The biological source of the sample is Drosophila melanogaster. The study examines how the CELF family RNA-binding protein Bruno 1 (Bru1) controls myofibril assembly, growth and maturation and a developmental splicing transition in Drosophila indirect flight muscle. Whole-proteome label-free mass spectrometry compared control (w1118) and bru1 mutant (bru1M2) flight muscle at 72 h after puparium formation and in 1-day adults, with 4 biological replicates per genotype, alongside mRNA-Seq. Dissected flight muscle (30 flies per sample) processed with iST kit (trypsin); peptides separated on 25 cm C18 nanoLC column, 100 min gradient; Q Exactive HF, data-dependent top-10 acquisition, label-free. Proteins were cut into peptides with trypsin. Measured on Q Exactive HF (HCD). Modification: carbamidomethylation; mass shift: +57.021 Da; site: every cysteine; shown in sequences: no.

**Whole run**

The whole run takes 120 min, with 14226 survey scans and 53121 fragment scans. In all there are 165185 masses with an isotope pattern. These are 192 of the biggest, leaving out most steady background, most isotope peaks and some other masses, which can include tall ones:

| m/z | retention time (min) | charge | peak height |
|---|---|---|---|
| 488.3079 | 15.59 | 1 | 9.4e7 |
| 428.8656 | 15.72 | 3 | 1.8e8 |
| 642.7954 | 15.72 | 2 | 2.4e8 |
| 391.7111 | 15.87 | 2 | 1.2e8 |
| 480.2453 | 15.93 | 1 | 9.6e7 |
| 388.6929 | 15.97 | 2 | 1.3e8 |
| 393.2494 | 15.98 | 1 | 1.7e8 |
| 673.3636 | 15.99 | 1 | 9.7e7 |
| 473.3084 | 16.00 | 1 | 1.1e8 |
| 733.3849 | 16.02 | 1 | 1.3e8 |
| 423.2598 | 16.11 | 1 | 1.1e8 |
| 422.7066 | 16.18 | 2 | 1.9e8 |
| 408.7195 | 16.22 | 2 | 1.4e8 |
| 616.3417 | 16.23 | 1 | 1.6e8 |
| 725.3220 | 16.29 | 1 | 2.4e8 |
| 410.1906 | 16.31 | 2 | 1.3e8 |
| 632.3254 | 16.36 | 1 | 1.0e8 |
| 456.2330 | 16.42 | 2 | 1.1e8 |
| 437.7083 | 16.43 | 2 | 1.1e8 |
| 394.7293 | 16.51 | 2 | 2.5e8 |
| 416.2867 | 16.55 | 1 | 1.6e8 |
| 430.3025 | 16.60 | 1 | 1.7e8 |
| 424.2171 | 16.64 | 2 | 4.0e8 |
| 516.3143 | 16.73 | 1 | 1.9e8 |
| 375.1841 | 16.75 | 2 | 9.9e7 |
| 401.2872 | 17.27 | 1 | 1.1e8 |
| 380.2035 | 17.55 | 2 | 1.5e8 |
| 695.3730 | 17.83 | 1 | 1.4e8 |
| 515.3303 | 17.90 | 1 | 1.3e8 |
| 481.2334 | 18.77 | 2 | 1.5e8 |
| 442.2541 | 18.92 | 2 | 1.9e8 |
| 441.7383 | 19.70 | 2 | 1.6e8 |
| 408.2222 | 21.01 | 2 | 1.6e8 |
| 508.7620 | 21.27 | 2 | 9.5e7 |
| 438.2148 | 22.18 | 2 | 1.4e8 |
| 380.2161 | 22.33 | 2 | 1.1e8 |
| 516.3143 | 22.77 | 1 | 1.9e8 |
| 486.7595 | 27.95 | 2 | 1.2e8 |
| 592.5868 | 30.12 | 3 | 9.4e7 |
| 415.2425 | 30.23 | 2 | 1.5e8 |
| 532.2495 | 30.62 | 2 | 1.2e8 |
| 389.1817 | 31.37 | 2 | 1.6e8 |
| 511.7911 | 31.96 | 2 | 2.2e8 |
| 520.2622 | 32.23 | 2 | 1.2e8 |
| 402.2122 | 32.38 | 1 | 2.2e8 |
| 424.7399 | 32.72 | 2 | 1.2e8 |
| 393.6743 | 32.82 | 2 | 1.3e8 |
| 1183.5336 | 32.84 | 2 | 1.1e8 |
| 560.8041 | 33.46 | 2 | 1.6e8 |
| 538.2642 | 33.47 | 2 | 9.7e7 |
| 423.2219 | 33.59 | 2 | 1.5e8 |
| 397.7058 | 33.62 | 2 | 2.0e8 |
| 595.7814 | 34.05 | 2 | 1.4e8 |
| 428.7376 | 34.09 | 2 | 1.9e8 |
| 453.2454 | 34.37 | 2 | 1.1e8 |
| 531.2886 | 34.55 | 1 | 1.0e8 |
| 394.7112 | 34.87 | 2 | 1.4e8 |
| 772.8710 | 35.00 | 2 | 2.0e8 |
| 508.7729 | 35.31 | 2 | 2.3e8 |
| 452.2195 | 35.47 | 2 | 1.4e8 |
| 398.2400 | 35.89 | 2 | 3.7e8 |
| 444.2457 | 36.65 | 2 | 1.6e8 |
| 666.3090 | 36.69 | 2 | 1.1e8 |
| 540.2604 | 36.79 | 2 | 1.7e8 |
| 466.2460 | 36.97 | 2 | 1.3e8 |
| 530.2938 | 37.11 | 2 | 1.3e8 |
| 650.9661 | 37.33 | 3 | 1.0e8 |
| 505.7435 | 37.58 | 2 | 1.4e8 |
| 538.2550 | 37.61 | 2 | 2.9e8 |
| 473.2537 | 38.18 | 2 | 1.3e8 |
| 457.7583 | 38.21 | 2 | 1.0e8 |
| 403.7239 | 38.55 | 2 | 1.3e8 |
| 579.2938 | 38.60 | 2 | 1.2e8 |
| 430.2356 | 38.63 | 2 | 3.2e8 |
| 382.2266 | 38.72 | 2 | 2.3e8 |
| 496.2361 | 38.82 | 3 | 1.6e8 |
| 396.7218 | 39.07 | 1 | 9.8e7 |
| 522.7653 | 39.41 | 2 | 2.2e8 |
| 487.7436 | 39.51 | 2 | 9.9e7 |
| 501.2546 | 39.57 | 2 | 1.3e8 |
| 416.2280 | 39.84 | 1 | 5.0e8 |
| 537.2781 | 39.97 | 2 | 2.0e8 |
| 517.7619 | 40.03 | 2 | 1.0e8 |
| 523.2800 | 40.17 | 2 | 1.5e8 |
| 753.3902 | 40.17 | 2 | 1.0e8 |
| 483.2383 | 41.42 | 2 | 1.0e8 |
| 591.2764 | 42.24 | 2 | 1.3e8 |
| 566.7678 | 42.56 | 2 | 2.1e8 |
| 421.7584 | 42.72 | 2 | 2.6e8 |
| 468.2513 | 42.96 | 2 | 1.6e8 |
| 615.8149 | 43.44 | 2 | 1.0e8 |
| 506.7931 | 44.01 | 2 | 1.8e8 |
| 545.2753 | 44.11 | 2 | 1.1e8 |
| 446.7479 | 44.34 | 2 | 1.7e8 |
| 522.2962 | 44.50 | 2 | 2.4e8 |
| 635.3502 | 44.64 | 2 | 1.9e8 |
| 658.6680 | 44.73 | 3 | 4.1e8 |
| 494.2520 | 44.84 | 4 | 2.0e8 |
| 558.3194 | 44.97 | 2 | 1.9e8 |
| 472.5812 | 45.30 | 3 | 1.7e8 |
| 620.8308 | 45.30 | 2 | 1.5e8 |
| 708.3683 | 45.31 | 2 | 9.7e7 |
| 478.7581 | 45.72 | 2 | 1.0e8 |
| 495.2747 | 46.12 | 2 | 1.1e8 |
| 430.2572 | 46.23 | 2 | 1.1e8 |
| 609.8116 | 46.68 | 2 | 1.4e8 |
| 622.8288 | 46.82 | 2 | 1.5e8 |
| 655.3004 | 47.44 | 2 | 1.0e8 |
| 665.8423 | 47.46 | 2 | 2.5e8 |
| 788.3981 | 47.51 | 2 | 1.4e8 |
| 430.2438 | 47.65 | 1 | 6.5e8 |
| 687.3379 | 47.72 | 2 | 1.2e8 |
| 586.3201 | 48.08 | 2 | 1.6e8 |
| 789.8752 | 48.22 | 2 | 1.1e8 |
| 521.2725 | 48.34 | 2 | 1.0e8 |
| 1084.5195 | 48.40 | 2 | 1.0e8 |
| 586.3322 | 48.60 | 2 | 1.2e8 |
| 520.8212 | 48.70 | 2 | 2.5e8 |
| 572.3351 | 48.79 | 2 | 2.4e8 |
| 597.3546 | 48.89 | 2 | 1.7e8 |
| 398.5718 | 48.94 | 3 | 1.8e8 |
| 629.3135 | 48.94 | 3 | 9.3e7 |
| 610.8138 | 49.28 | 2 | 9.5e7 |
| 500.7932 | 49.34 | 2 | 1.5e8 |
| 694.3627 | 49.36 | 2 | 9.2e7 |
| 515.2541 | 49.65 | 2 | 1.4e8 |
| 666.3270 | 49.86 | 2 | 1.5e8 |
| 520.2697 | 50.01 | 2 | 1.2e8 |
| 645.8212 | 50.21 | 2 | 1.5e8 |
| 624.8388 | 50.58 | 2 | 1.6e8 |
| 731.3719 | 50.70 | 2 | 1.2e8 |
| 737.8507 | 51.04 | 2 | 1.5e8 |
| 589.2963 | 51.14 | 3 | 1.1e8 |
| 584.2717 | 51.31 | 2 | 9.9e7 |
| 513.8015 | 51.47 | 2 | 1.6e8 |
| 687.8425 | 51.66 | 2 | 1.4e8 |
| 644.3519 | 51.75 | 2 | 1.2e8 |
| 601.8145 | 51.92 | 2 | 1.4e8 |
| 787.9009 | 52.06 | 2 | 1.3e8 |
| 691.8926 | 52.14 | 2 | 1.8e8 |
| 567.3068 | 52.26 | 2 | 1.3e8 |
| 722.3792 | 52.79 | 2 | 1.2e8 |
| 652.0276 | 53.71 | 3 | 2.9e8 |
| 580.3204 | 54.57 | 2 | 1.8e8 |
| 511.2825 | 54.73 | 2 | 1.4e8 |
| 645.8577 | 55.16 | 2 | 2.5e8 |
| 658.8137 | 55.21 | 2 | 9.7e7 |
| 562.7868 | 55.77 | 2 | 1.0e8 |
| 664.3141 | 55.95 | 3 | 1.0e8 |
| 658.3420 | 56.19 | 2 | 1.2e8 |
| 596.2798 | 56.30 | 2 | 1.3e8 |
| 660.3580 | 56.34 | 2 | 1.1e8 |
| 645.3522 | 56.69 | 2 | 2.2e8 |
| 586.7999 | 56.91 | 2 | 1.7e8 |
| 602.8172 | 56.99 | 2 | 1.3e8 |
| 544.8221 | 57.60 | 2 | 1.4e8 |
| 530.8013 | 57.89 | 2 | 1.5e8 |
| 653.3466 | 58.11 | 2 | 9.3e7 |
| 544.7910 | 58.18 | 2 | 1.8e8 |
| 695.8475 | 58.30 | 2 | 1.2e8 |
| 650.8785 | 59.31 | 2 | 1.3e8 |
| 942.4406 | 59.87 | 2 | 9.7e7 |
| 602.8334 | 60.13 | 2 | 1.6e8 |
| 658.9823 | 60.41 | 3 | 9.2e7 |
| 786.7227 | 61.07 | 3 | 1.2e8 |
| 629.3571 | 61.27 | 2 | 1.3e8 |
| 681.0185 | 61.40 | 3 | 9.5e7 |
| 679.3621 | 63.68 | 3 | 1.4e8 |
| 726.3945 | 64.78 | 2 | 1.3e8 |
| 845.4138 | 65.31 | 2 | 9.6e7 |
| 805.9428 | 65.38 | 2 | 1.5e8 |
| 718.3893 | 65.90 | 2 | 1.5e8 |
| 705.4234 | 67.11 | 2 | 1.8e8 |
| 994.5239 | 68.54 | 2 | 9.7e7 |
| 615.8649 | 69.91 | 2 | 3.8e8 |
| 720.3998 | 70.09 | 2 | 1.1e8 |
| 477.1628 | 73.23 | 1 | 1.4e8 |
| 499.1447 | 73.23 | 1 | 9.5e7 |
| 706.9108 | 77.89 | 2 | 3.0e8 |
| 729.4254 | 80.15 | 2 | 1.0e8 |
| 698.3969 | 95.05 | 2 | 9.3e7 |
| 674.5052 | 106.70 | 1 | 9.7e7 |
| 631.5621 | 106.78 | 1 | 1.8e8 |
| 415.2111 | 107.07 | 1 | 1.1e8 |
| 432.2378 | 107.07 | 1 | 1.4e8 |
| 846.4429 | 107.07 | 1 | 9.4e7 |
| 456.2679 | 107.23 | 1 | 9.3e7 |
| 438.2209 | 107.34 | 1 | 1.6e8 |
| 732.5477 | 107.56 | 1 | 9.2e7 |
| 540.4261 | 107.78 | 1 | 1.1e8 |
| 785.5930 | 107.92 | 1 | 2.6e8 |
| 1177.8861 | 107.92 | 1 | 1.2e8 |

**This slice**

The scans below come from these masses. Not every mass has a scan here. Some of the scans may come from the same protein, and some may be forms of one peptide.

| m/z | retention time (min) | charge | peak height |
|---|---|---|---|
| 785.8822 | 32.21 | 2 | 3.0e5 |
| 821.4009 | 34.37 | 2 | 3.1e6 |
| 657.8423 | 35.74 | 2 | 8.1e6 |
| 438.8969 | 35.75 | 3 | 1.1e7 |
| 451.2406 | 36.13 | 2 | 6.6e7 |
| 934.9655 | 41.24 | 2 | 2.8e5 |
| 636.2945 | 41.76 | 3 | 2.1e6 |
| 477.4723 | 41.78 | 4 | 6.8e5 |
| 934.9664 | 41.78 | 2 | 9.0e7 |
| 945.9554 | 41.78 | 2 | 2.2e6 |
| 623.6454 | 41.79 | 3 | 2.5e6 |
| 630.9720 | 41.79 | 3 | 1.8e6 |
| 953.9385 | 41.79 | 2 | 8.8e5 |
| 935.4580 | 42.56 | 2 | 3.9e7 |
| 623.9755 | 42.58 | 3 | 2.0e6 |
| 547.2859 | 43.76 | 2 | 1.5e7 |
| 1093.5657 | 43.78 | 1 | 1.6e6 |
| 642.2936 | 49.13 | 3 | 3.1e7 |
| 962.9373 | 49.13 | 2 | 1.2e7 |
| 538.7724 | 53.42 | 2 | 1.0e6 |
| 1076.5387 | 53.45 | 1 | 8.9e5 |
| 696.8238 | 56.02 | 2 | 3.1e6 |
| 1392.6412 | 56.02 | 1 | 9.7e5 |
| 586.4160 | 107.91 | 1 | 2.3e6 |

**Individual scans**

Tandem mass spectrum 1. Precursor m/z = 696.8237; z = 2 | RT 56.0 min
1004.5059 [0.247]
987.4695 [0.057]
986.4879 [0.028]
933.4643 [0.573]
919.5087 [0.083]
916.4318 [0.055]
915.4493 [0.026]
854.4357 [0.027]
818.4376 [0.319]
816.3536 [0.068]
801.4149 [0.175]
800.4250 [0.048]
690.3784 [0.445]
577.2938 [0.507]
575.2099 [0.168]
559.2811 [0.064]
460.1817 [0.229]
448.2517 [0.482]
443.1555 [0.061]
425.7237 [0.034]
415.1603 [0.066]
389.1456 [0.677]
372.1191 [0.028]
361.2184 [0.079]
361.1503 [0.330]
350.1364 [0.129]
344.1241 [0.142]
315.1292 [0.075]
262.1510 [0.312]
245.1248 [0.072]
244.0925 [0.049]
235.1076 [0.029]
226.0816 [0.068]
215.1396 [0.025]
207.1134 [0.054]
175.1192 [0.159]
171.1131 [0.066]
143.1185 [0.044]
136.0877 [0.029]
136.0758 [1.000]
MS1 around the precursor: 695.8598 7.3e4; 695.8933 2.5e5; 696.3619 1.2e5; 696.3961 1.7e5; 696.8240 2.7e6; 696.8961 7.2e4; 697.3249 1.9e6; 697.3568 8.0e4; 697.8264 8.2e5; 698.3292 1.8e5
ID: [Gln->pyro-Glu]-QNYADQLESVSR, near certain
Protein: Fat-body protein 1 (Fbp1, Q04691)
Annotated peaks: 136.0758 imm(Y) | 175.1192 y1 | 207.1134 int YA-CO | 226.0816 b2 | 235.1076 int YA | 244.0925 int DQ | 245.1248 y2-NH3 | 262.1510 y2 | 315.1292 int ADQ | 350.1364 int YAD | 361.1503 a3 | 361.2184 y3 | 372.1191 b3-NH3 | 389.1456 b3 | 443.1555 b4-NH3 | 448.2517 y4 | 460.1817 b4 | 559.2811 y5-H2O | 575.2099 b5 | 577.2938 y5 | 690.3784 y6 | 800.4250 y7-H2O | 801.4149 y7-NH3 | 816.3536 b7 | 818.4376 y7 | 915.4493 y8-H2O | 916.4318 y8-NH3 | 933.4643 y8 | 986.4879 y9-H2O | 987.4695 y9-NH3 | 1004.5059 y9

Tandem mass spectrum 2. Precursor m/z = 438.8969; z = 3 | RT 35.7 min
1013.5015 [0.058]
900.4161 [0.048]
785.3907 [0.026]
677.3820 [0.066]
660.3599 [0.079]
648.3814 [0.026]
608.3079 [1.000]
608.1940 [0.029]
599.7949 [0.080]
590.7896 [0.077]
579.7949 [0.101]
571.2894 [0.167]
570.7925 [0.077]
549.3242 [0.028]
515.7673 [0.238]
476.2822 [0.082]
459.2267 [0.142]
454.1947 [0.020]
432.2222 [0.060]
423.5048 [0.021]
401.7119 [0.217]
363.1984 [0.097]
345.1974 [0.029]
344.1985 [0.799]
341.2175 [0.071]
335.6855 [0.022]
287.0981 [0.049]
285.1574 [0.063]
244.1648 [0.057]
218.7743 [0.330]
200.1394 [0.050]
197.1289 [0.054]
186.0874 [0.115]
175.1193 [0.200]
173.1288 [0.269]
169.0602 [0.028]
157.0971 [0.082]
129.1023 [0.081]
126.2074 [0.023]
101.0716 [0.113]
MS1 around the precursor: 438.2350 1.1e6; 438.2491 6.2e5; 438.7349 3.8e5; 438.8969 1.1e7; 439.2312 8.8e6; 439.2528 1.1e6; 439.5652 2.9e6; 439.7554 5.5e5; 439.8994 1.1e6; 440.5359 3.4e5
ID: VGQLDDVRQER, near certain
Protein: Fat-body protein 1 (Fbp1, Q04691)
Annotated peaks: 101.0716 imm(Q) | 129.1023 a2 | 157.0971 b2 | 175.1193 y1 | 186.0874 int GQ | 285.1574 b3 | 335.6855 y5-NH3^2 | 344.1985 y5^2 | 401.7119 y6^2 | 432.2222 y3 | 459.2267 y7^2 | 515.7673 y8^2 | 571.2894 y4-NH3 | 579.7949 y9^2 | 599.7949 y10-NH3^2 | 608.3079 y10^2 | 785.3907 y6-NH3 | 900.4161 y7-NH3 | 1013.5015 y8-NH3

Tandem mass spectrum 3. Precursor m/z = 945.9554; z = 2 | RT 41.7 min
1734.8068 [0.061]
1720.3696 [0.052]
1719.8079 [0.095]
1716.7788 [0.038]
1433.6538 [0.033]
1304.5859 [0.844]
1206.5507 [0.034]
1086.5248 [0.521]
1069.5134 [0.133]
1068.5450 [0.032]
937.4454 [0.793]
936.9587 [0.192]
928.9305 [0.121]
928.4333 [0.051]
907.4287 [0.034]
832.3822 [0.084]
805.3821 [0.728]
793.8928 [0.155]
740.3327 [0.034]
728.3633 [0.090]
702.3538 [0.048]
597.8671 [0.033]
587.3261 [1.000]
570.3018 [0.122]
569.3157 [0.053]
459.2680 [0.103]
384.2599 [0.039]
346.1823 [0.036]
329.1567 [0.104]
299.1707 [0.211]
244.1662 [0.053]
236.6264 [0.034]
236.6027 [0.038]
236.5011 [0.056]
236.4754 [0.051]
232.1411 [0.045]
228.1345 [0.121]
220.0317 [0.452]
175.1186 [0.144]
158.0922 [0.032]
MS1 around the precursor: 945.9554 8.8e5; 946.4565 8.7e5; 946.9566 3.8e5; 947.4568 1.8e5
ID: LNAIQQDQQQDQLNGR with a sodium ion in place of a proton (+21.982 Da); the site is not settled, very likely
Protein: Fat-body protein 1 (Fbp1, Q04691)
Annotated peaks: 158.0922 y1-NH3 | 175.1186 y1 | 228.1345 b2 | 232.1411 y2 | 299.1707 b3 | 329.1567 y3-NH3 | 346.1823 y3 | 459.2680 y4 | 570.3018 y5-NH3 | 587.3261 y5 | 702.3538 y6 | 740.3327 y12^2 | 805.3821 b7 | 832.3822 y14^2 | 936.9587 parent-H2O^2 | 937.4454 parent-NH3^2 | 1069.5134 y9-NH3 | 1086.5248 y9 | 1304.5859 b11 | 1716.7788 b15

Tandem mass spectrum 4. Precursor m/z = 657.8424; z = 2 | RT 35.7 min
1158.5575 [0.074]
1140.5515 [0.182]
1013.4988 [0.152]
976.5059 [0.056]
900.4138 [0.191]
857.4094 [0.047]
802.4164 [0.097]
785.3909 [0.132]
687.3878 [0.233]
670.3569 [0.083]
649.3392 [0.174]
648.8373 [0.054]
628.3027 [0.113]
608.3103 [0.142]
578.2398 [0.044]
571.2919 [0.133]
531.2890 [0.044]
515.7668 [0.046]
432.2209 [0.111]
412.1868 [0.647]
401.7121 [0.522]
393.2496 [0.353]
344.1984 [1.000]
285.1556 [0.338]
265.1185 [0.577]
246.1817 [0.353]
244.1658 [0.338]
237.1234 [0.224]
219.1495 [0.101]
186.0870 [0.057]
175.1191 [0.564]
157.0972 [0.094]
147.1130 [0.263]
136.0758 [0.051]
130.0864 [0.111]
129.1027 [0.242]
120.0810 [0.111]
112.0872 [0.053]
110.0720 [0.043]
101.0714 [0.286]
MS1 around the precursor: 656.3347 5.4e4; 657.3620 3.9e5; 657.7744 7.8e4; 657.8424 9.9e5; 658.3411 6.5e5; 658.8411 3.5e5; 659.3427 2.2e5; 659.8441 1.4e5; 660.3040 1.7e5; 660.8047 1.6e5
Same neutral mass as scan 2, at another charge and at about the same time. The peaks in common include scan 2's b2, b3, y1, y3, y5^2, y6^2, y8^2 and y10^2.
ID: VGQLDDVRQER, near certain
Protein: Fat-body protein 1 (Fbp1, Q04691)
Annotated peaks: 101.0714 imm(Q) | 112.0872 imm(R-NH3) | 129.1027 a2 | 157.0972 b2 | 175.1191 y1 | 186.0870 int GQ | 285.1556 b3 | 344.1984 y5^2 | 401.7121 y6^2 | 432.2209 y3 | 515.7668 y8^2 | 571.2919 y4-NH3 | 608.3103 y10^2 | 648.8373 parent-H2O^2 | 670.3569 y5-NH3 | 687.3878 y5 | 785.3909 y6-NH3 | 802.4164 y6 | 900.4138 y7-NH3 | 1013.4988 y8-NH3

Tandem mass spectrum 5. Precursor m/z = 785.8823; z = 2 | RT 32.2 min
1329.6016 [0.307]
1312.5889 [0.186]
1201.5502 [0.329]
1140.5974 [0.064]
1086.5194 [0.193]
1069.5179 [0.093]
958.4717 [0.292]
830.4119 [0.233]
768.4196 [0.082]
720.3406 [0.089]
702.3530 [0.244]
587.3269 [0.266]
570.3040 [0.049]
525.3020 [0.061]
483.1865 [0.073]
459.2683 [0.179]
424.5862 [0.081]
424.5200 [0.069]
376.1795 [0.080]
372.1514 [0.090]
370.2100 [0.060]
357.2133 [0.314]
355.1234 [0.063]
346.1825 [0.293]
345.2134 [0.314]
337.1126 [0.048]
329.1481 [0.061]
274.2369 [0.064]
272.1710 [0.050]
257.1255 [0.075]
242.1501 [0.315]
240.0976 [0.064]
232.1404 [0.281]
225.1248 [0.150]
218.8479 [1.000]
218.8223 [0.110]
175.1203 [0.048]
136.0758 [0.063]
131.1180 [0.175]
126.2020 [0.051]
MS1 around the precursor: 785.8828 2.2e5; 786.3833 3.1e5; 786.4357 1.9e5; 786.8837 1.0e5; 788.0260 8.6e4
Compared with scan 3, the neutral mass is about 320.15 Da lighter. Shared peaks include scan 3's y1, y2, y3, y4, y5, y6 and y9.
ID: IQQDQQQDQLNGR, near certain
Protein: Fat-body protein 1 (Fbp1, Q04691)
Annotated peaks: 175.1203 y1 | 225.1248 b2-NH3 | 232.1404 y2 | 242.1501 b2 | 257.1255 int QQ | 346.1825 y3 | 370.2100 b3 | 372.1514 int QQD | 459.2683 y4 | 570.3040 y5-NH3 | 587.3269 y5 | 702.3530 y6 | 720.3406 y12-H2O^2 | 830.4119 y7 | 958.4717 y8 | 1086.5194 y9 | 1201.5502 y10 | 1312.5889 y11-NH3 | 1329.6016 y11

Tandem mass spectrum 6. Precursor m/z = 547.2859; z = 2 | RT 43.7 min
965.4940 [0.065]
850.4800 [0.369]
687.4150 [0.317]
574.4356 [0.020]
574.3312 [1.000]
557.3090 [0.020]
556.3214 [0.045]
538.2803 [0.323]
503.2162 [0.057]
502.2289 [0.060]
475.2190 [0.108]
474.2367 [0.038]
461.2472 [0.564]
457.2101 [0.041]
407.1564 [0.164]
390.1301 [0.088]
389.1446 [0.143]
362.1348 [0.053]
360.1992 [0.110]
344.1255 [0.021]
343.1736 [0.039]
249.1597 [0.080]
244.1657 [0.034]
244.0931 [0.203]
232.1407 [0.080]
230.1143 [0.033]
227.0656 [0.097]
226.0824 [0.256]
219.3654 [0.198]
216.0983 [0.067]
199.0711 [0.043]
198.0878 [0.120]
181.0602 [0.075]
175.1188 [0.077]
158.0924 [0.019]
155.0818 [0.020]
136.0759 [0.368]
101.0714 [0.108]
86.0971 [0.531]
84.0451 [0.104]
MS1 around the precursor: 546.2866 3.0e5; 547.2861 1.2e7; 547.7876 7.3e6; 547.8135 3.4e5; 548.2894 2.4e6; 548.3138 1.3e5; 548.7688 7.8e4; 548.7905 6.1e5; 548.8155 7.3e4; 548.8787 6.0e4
ID: QDYILTQGR, near certain
Protein: Fat-body protein 1 (Fbp1, Q04691)
Annotated peaks: 84.0451 imm(Q-NH3) | 86.0971 imm(L/I) | 101.0714 a1 | 136.0759 imm(Y) | 158.0924 y1-NH3 | 175.1188 y1 | 216.0983 a2 | 226.0824 b2-H2O | 227.0656 b2-NH3 | 230.1143 int TQ | 232.1407 y2 | 244.0931 b2 | 343.1736 y3-NH3 | 360.1992 y3 | 389.1446 b3-H2O | 390.1301 b3-NH3 | 407.1564 b3 | 461.2472 y4 | 502.2289 b4-H2O | 503.2162 b4-NH3 | 538.2803 parent-H2O^2 | 556.3214 y5-H2O | 557.3090 y5-NH3 | 574.3312 y5 | 687.4150 y6 | 850.4800 y7

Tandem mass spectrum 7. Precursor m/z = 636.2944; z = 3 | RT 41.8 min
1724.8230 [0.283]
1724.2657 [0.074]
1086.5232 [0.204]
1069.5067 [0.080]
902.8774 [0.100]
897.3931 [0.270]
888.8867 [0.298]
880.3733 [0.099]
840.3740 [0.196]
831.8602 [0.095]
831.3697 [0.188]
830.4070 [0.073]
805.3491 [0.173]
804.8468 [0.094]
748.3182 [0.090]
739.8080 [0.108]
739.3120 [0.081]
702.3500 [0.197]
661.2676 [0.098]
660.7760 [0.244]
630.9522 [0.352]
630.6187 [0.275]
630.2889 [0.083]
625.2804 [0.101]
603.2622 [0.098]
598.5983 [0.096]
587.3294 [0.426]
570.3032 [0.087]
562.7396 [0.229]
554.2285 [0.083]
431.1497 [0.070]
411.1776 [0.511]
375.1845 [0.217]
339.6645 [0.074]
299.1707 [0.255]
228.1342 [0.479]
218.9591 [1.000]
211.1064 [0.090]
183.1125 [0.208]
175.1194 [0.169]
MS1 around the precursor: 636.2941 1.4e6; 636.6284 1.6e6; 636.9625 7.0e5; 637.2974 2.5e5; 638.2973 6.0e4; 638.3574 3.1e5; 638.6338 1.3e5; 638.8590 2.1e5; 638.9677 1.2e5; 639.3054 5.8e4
Compared with scan 3, this peptide measures about 15.97 Da heavier. Shared peaks include scan 3's b2, b3, y1, y5, y6 and y9. Moved by the same mass, divided by the ion's charge: scan 3's y12^2 to 748.3182, y14^2 to 840.3740.
ID: LNAIQQDQQQDQLNGR plus a calcium ion in place of two protons (+37.947 Da), site not determined, very likely
Protein: Fat-body protein 1 (Fbp1, Q04691)
Annotated peaks: 175.1194 y1 | 211.1064 b2-NH3 | 228.1342 b2 | 299.1707 b3 | 570.3032 y5-NH3 | 587.3294 y5 | 598.5983 y15^3 | 630.2889 parent-H2O^3 | 630.6187 parent-NH3^3 | 630.9522 parent-NH3^3 isotope | 702.3500 y6 | 739.3120 y12-H2O^2 | 739.8080 y12-NH3^2 | 748.3182 y12^2 | 804.8468 y13^2 | 805.3491 y13^2 isotope | 830.4070 y7 | 831.3697 y14-H2O^2 | 831.8602 y14-NH3^2 | 840.3740 y14^2 | 888.8867 y15-NH3^2 | 897.3931 y15^2 | 1069.5067 y9-NH3 | 1086.5232 y9

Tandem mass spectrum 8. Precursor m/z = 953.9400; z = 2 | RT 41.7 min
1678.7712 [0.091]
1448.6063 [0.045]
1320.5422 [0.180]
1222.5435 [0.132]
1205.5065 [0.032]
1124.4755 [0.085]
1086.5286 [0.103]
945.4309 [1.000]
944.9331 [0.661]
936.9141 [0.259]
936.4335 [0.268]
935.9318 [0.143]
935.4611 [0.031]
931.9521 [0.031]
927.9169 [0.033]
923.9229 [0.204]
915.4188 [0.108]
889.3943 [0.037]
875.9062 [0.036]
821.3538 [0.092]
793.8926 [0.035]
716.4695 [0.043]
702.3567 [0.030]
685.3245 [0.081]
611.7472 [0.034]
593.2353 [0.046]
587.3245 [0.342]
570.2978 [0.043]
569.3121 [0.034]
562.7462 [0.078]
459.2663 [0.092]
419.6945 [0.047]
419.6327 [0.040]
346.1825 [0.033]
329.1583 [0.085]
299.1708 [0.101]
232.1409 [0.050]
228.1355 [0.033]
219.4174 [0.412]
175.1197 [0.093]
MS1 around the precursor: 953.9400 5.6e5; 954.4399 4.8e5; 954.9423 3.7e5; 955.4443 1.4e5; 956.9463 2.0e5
The same neutral mass as scan 7, in a different charge state and at about the same time. Shared peaks include scan 7's b2, b3, y1, y5, y6 and y9.
ID: LNAIQQDQQQDQLNGR with a calcium ion in place of two protons (+37.947 Da) (unlocalised), very likely
Protein: Fat-body protein 1 (Fbp1, Q04691)
Annotated peaks: 175.1197 y1 | 228.1355 b2 | 232.1409 y2 | 299.1708 b3 | 329.1583 y3-NH3 | 346.1825 y3 | 459.2663 y4 | 570.2978 y5-NH3 | 587.3245 y5 | 611.7472 y10-NH3^2 | 685.3245 y6-NH3 | 702.3567 y6 | 821.3538 b7 | 944.9331 parent-H2O^2 | 945.4309 parent-NH3^2 | 1086.5286 y9 | 1205.5065 b10 | 1320.5422 b11 | 1448.6063 b12

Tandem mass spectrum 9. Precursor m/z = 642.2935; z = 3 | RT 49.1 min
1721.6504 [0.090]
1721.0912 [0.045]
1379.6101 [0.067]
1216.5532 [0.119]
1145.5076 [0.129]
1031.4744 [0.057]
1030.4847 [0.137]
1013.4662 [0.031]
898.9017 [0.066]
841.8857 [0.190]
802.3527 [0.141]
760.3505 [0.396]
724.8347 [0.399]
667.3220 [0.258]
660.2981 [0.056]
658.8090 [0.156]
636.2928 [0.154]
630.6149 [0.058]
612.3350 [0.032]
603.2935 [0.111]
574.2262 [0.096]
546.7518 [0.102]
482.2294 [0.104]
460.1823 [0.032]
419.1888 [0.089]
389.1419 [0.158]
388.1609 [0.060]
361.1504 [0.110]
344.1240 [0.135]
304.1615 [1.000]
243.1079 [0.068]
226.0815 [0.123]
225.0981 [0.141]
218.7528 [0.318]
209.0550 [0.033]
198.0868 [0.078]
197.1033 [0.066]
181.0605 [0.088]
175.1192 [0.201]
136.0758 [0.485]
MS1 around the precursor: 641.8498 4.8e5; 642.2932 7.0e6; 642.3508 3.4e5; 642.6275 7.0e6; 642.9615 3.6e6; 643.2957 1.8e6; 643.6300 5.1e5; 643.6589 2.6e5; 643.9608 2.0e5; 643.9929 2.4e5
ID: QNYADQLESVSRDDER, near certain
Protein: Fat-body protein 1 (Fbp1, Q04691)
Annotated peaks: 136.0758 imm(Y) | 175.1192 y1 | 225.0981 b2-H2O | 226.0815 b2-NH3 | 243.1079 b2 | 304.1615 y2 | 388.1609 b3-H2O | 389.1419 b3-NH3 | 419.1888 y3 | 460.1823 b4-NH3 | 482.2294 y8^2 | 546.7518 y9^2 | 574.2262 b5-H2O | 603.2935 y10^2 | 636.2928 parent-H2O^3 | 658.8090 y11-NH3^2 | 667.3220 y11^2 | 724.8347 y12^2 | 760.3505 y13^2 | 802.3527 b14-H2O^2 | 841.8857 y14^2 | 898.9017 y15^2

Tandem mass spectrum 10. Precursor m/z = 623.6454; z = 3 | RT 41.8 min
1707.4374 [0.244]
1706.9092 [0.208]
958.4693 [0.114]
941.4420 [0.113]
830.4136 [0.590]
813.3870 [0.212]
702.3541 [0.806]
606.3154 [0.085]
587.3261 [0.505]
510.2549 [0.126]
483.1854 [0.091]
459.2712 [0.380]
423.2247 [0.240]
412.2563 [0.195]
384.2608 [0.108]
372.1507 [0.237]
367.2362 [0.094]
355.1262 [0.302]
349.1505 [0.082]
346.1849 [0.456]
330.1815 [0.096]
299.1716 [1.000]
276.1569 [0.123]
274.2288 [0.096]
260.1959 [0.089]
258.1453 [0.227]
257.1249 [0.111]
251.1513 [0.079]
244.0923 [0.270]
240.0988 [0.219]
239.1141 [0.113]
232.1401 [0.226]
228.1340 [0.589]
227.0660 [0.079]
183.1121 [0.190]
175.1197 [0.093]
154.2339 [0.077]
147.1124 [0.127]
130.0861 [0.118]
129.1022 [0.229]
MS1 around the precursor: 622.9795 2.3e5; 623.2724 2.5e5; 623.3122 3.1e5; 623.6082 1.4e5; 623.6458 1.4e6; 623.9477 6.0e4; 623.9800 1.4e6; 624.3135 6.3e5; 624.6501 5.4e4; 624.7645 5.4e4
Against scan 3, the neutral mass is about 21.98 Da lighter. Shared peaks include scan 3's b2, b3, y1, y2, y3, y4, y5 and y6.
ID: LNAIQQDQQQDQLNGR, near certain
Protein: Fat-body protein 1 (Fbp1, Q04691)
Annotated peaks: 175.1197 y1 | 228.1340 b2 | 232.1401 y2 | 244.0923 int QD | 257.1249 int QQ | 299.1716 b3 | 346.1849 y3 | 372.1507 int QQD | 384.2608 a4 | 412.2563 b4 | 459.2712 y4 | 587.3261 y5 | 702.3541 y6 | 813.3870 y7-NH3 | 830.4136 y7 | 941.4420 y8-NH3 | 958.4693 y8

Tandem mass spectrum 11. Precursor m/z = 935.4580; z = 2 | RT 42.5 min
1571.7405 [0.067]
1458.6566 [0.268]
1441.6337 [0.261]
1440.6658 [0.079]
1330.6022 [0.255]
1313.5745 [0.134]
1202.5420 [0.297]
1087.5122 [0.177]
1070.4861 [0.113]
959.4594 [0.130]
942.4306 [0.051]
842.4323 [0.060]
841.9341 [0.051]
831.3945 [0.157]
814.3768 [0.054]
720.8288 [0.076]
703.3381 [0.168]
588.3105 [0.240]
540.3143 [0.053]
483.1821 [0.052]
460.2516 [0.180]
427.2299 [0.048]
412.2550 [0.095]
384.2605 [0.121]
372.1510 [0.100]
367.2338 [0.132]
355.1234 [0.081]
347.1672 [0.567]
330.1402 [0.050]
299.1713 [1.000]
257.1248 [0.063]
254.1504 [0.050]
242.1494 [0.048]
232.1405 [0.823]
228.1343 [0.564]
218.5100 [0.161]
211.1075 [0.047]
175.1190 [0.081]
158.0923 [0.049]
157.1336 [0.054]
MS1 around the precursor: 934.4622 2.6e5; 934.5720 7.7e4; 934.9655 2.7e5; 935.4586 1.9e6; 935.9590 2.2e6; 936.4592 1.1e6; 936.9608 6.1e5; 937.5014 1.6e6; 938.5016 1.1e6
Against scan 10, this peptide measures about 0.99 Da heavier. Recurring here: that scan's b2, b3, b4, y1 and y2. Shifted by that mass: scan 10's y3 to 347.1672, y4 to 460.2516, y5 to 588.3105, y6 to 703.3381, y7 to 831.3945.
ID: LNAIQQDQQQDQLN[Deamidated]GR, near certain
Protein: Fat-body protein 1 (Fbp1, Q04691)
Annotated peaks: 158.0923 y1-NH3 | 175.1190 y1 | 211.1075 b2-NH3 | 228.1343 b2 | 232.1405 y2 | 242.1494 int IQ | 257.1248 int QQ | 299.1713 b3 | 330.1402 y3-NH3 | 347.1672 y3 | 372.1510 int QQD | 384.2605 a4 | 412.2550 b4 | 427.2299 int NAIQ | 460.2516 y4 | 540.3143 b5 | 588.3105 y5 | 703.3381 y6 | 720.8288 y12-H2O^2 | 814.3768 y7-NH3 | 831.3945 y7 | 942.4306 y8-NH3 | 959.4594 y8 | 1070.4861 y9-NH3 | 1087.5122 y9 | 1202.5420 y10 | 1313.5745 y11-NH3 | 1330.6022 y11 | 1441.6337 y12-NH3 | 1458.6566 y12 | 1571.7405 y13

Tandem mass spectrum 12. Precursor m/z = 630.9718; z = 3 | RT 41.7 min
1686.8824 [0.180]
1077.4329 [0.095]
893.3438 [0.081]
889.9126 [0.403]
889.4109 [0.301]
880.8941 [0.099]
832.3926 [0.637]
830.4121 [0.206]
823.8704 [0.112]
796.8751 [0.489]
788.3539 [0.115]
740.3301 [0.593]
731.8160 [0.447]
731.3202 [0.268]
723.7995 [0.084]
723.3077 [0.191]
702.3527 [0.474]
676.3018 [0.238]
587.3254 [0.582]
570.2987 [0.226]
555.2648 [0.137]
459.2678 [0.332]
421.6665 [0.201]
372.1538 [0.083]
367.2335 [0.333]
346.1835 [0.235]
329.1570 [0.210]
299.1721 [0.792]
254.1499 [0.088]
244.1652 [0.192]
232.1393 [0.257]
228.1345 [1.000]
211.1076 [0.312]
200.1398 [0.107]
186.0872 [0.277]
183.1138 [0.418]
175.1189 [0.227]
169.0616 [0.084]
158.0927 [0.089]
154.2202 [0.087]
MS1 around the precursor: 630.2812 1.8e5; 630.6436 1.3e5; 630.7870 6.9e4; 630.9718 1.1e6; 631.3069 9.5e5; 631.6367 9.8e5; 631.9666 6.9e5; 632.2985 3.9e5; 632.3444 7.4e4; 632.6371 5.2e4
Same neutral mass as scan 3, in a different charge state and at about the same time. The peaks in common include that scan's y1, y2, y3, y4, y5, y6, y12^2 and y14^2.
ID: LNAIQQDQQQDQLNGR + a sodium ion in place of a proton (+21.982 Da) (site open), very likely
Protein: Fat-body protein 1 (Fbp1, Q04691)
Annotated peaks: 158.0927 y1-NH3 | 175.1189 y1 | 186.0872 int NA | 200.1398 a2 | 211.1076 b2-NH3 | 228.1345 b2 | 232.1393 y2 | 299.1721 b3 | 329.1570 y3-NH3 | 346.1835 y3 | 372.1538 int QQD | 459.2678 y4 | 555.2648 y14^3 | 570.2987 y5-NH3 | 587.3254 y5 | 676.3018 y11^2 | 702.3527 y6 | 731.3202 y12-H2O^2 | 731.8160 y12-NH3^2 | 740.3301 y12^2 | 788.3539 b7-NH3 | 796.8751 y13^2 | 830.4121 y7 | 832.3926 y14^2 | 880.8941 y15-NH3^2 | 889.4109 y15^2 | 889.9126 y15^2 isotope

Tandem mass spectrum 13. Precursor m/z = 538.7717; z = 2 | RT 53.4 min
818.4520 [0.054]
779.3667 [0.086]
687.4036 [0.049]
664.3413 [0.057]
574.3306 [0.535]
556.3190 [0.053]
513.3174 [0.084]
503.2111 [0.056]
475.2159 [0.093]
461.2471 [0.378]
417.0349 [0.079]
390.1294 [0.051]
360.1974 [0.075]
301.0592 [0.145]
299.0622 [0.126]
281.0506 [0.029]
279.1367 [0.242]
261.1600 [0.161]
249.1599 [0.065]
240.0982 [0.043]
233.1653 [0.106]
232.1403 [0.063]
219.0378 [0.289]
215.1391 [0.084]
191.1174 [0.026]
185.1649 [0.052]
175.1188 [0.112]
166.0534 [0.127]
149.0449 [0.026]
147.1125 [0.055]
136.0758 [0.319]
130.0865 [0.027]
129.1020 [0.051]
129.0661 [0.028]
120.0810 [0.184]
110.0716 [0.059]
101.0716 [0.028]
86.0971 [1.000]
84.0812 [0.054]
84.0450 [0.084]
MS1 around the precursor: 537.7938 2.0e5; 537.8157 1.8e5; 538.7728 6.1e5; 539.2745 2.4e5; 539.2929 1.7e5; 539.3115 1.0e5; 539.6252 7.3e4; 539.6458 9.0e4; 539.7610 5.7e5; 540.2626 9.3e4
Compared with scan 6, the neutral mass is about 17.03 Da lighter. The peaks in common include scan 6's y1, y2, y3, y4 and y5. Shifted by that mass: that scan's b3 to 390.1294.
ID: [Gln->pyro-Glu]-QDYILTQGR, near certain
Protein: Fat-body protein 1 (Fbp1, Q04691)
Annotated peaks: 84.0450 a1 | 86.0971 imm(L/I) | 101.0716 imm(Q) | 136.0758 imm(Y) | 175.1188 y1 | 215.1391 int LT | 232.1403 y2 | 360.1974 y3 | 390.1294 b3 | 461.2471 y4 | 475.2159 a4 | 503.2111 b4 | 556.3190 y5-H2O | 574.3306 y5

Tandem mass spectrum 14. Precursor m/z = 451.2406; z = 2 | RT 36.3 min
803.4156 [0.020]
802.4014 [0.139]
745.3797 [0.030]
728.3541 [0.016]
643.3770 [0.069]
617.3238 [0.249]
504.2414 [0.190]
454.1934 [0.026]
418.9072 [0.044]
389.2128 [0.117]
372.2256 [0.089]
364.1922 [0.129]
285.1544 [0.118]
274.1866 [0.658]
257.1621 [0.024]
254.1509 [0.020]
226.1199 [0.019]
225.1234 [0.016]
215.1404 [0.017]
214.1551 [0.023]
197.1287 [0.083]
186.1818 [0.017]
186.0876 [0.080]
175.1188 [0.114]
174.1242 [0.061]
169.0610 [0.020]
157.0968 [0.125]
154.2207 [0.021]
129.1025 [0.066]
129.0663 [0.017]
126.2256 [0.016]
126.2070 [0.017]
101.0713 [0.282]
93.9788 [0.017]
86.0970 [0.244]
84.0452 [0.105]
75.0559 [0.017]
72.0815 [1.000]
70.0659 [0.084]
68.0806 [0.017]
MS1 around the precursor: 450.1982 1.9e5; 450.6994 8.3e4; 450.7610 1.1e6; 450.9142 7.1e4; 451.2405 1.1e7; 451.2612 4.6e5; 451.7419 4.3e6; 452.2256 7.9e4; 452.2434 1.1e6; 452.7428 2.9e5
Compared with scan 2, the neutral mass is about 413.20 Da lighter. The peaks in common include that scan's b2, b3 and y1.
ID: VGQLDDVR, near certain
Protein: Fat-body protein 1 (Fbp1, Q04691)
Annotated peaks: 72.0815 imm(V) | 84.0452 imm(Q-NH3) | 86.0970 imm(L/I) | 101.0713 imm(Q) | 129.1025 a2 | 157.0968 b2 | 175.1188 y1 | 186.0876 int GQ | 257.1621 a3 | 274.1866 y2 | 285.1544 b3 | 364.1922 y6-H2O^2 | 389.2128 y3 | 504.2414 y4 | 617.3238 y5 | 728.3541 y6-NH3 | 745.3797 y6 | 802.4014 y7

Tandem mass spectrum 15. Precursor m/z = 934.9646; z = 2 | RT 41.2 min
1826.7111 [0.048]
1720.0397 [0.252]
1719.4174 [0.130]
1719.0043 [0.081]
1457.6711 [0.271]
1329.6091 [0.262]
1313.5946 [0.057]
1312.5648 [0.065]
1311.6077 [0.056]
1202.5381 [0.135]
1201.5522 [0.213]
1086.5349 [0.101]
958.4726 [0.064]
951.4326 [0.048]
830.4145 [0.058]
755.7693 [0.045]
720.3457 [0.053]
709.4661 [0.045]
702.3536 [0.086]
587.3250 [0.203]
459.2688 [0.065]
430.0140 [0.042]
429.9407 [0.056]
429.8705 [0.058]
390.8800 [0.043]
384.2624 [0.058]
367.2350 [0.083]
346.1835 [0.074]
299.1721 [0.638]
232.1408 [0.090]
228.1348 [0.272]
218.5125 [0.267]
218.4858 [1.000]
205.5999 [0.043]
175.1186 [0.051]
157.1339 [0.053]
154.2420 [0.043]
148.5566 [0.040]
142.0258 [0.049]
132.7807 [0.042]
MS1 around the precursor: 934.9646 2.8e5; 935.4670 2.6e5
The same neutral mass as scan 10, at another charge. Recurring here: scan 10's y1, y2, y3, y4, y5, y6, y7 and y8.
ID: LNAIQQDQQQDQLNGR, near certain
Protein: Fat-body protein 1 (Fbp1, Q04691)
Annotated peaks: 175.1186 y1 | 228.1348 b2 | 232.1408 y2 | 299.1721 b3 | 346.1835 y3 | 459.2688 y4 | 587.3250 y5 | 702.3536 y6 | 830.4145 y7 | 958.4726 y8 | 1086.5349 y9 | 1201.5522 y10 | 1311.6077 y11-H2O | 1329.6091 y11 | 1457.6711 y12

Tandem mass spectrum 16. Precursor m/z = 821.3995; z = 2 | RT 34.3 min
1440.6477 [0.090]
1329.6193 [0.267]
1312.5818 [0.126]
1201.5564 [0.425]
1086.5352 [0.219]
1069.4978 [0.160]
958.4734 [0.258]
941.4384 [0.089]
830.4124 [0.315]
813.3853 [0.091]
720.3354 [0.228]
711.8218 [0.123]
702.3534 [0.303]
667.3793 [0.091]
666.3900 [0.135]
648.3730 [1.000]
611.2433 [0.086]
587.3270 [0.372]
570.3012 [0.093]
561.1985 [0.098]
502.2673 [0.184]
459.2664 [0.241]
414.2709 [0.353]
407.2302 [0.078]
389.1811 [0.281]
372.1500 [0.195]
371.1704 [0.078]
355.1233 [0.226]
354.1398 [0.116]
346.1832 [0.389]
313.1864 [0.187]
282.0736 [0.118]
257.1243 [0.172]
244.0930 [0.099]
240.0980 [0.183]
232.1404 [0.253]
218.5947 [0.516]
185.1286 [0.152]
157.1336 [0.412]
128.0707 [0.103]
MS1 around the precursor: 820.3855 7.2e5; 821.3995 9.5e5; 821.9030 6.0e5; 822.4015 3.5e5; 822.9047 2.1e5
Compared with scan 5, this peptide measures about 71.03 Da heavier. Recurring here: that scan's y4, y5, y6, y7, y8, y9, y10 and y11. Shifted by that mass: that scan's b2 to 313.1864 (b3 here).
ID: AIQQDQQQDQLNGR, near certain
Protein: Fat-body protein 1 (Fbp1, Q04691)
Annotated peaks: 157.1336 a2 | 185.1286 b2 | 232.1404 y2 | 244.0930 int QD | 257.1243 int QQ | 313.1864 b3 | 346.1832 y3 | 372.1500 int QQD | 459.2664 y4 | 570.3012 y5-NH3 | 587.3270 y5 | 702.3534 y6 | 720.3354 y12-H2O^2 | 813.3853 y7-NH3 | 830.4124 y7 | 941.4384 y8-NH3 | 958.4734 y8 | 1069.4978 y9-NH3 | 1086.5352 y9 | 1201.5564 y10 | 1312.5818 y11-NH3 | 1329.6193 y11 | 1440.6477 y12-NH3

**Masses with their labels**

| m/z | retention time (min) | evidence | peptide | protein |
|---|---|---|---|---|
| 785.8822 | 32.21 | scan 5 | IQQDQQQDQLNGR | Fbp1 |
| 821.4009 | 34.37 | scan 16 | AIQQDQQQDQLNGR | Fbp1 |
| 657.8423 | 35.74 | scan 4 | VGQLDDVRQER | Fbp1 |
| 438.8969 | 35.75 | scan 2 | VGQLDDVRQER | Fbp1 |
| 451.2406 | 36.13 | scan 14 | VGQLDDVR | Fbp1 |
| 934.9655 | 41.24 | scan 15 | LNAIQQDQQQDQLNGR | Fbp1 |
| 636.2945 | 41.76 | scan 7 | LNAIQQDQQQDQLNGR, carrying a calcium ion in place of two protons (+37.947 Da) at an undetermined site | Fbp1 |
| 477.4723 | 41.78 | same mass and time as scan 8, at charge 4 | LNAIQQDQQQDQLNGR, carrying a calcium ion in place of two protons (+37.947 Da) at an undetermined site | Fbp1 |
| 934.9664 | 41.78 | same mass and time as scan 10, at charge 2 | LNAIQQDQQQDQLNGR | Fbp1 |
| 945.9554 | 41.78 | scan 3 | LNAIQQDQQQDQLNGR, carrying a sodium ion in place of a proton (+21.982 Da) at an undetermined site | Fbp1 |
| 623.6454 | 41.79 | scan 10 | LNAIQQDQQQDQLNGR | Fbp1 |
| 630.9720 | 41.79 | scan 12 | LNAIQQDQQQDQLNGR and a sodium ion in place of a proton (+21.982 Da), position not fixed by the fragments | Fbp1 |
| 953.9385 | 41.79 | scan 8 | LNAIQQDQQQDQLNGR with a calcium ion in place of two protons (+37.947 Da) (unlocalised) | Fbp1 |
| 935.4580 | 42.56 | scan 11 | LNAIQQDQQQDQLN[Deamidated]GR | Fbp1 |
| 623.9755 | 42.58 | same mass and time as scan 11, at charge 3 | LNAIQQDQQQDQLN[Deamidated]GR | Fbp1 |
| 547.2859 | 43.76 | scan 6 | QDYILTQGR | Fbp1 |
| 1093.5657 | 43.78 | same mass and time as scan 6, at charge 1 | QDYILTQGR | Fbp1 |
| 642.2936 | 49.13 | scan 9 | QNYADQLESVSRDDER | Fbp1 |
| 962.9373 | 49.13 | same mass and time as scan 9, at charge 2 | QNYADQLESVSRDDER | Fbp1 |
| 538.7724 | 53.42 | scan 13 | [Gln->pyro-Glu]-QDYILTQGR | Fbp1 |
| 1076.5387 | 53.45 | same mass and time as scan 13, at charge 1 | [Gln->pyro-Glu]-QDYILTQGR | Fbp1 |
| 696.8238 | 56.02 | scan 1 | [Gln->pyro-Glu]-QNYADQLESVSR | Fbp1 |
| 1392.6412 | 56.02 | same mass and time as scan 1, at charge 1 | [Gln->pyro-Glu]-QNYADQLESVSR | Fbp1 |
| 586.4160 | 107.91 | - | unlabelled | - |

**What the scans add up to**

- Scans 1, 2, 3, 4, 5, 6, 7, 8, 9, 10, 11, 12, 13, 14, 15 and 16: 8 peptides of Fat-body protein 1 (Fbp1, Q04691). These scans cover residues 415-430, 448-458, 465-473 and 482-497 of its 1029 residues.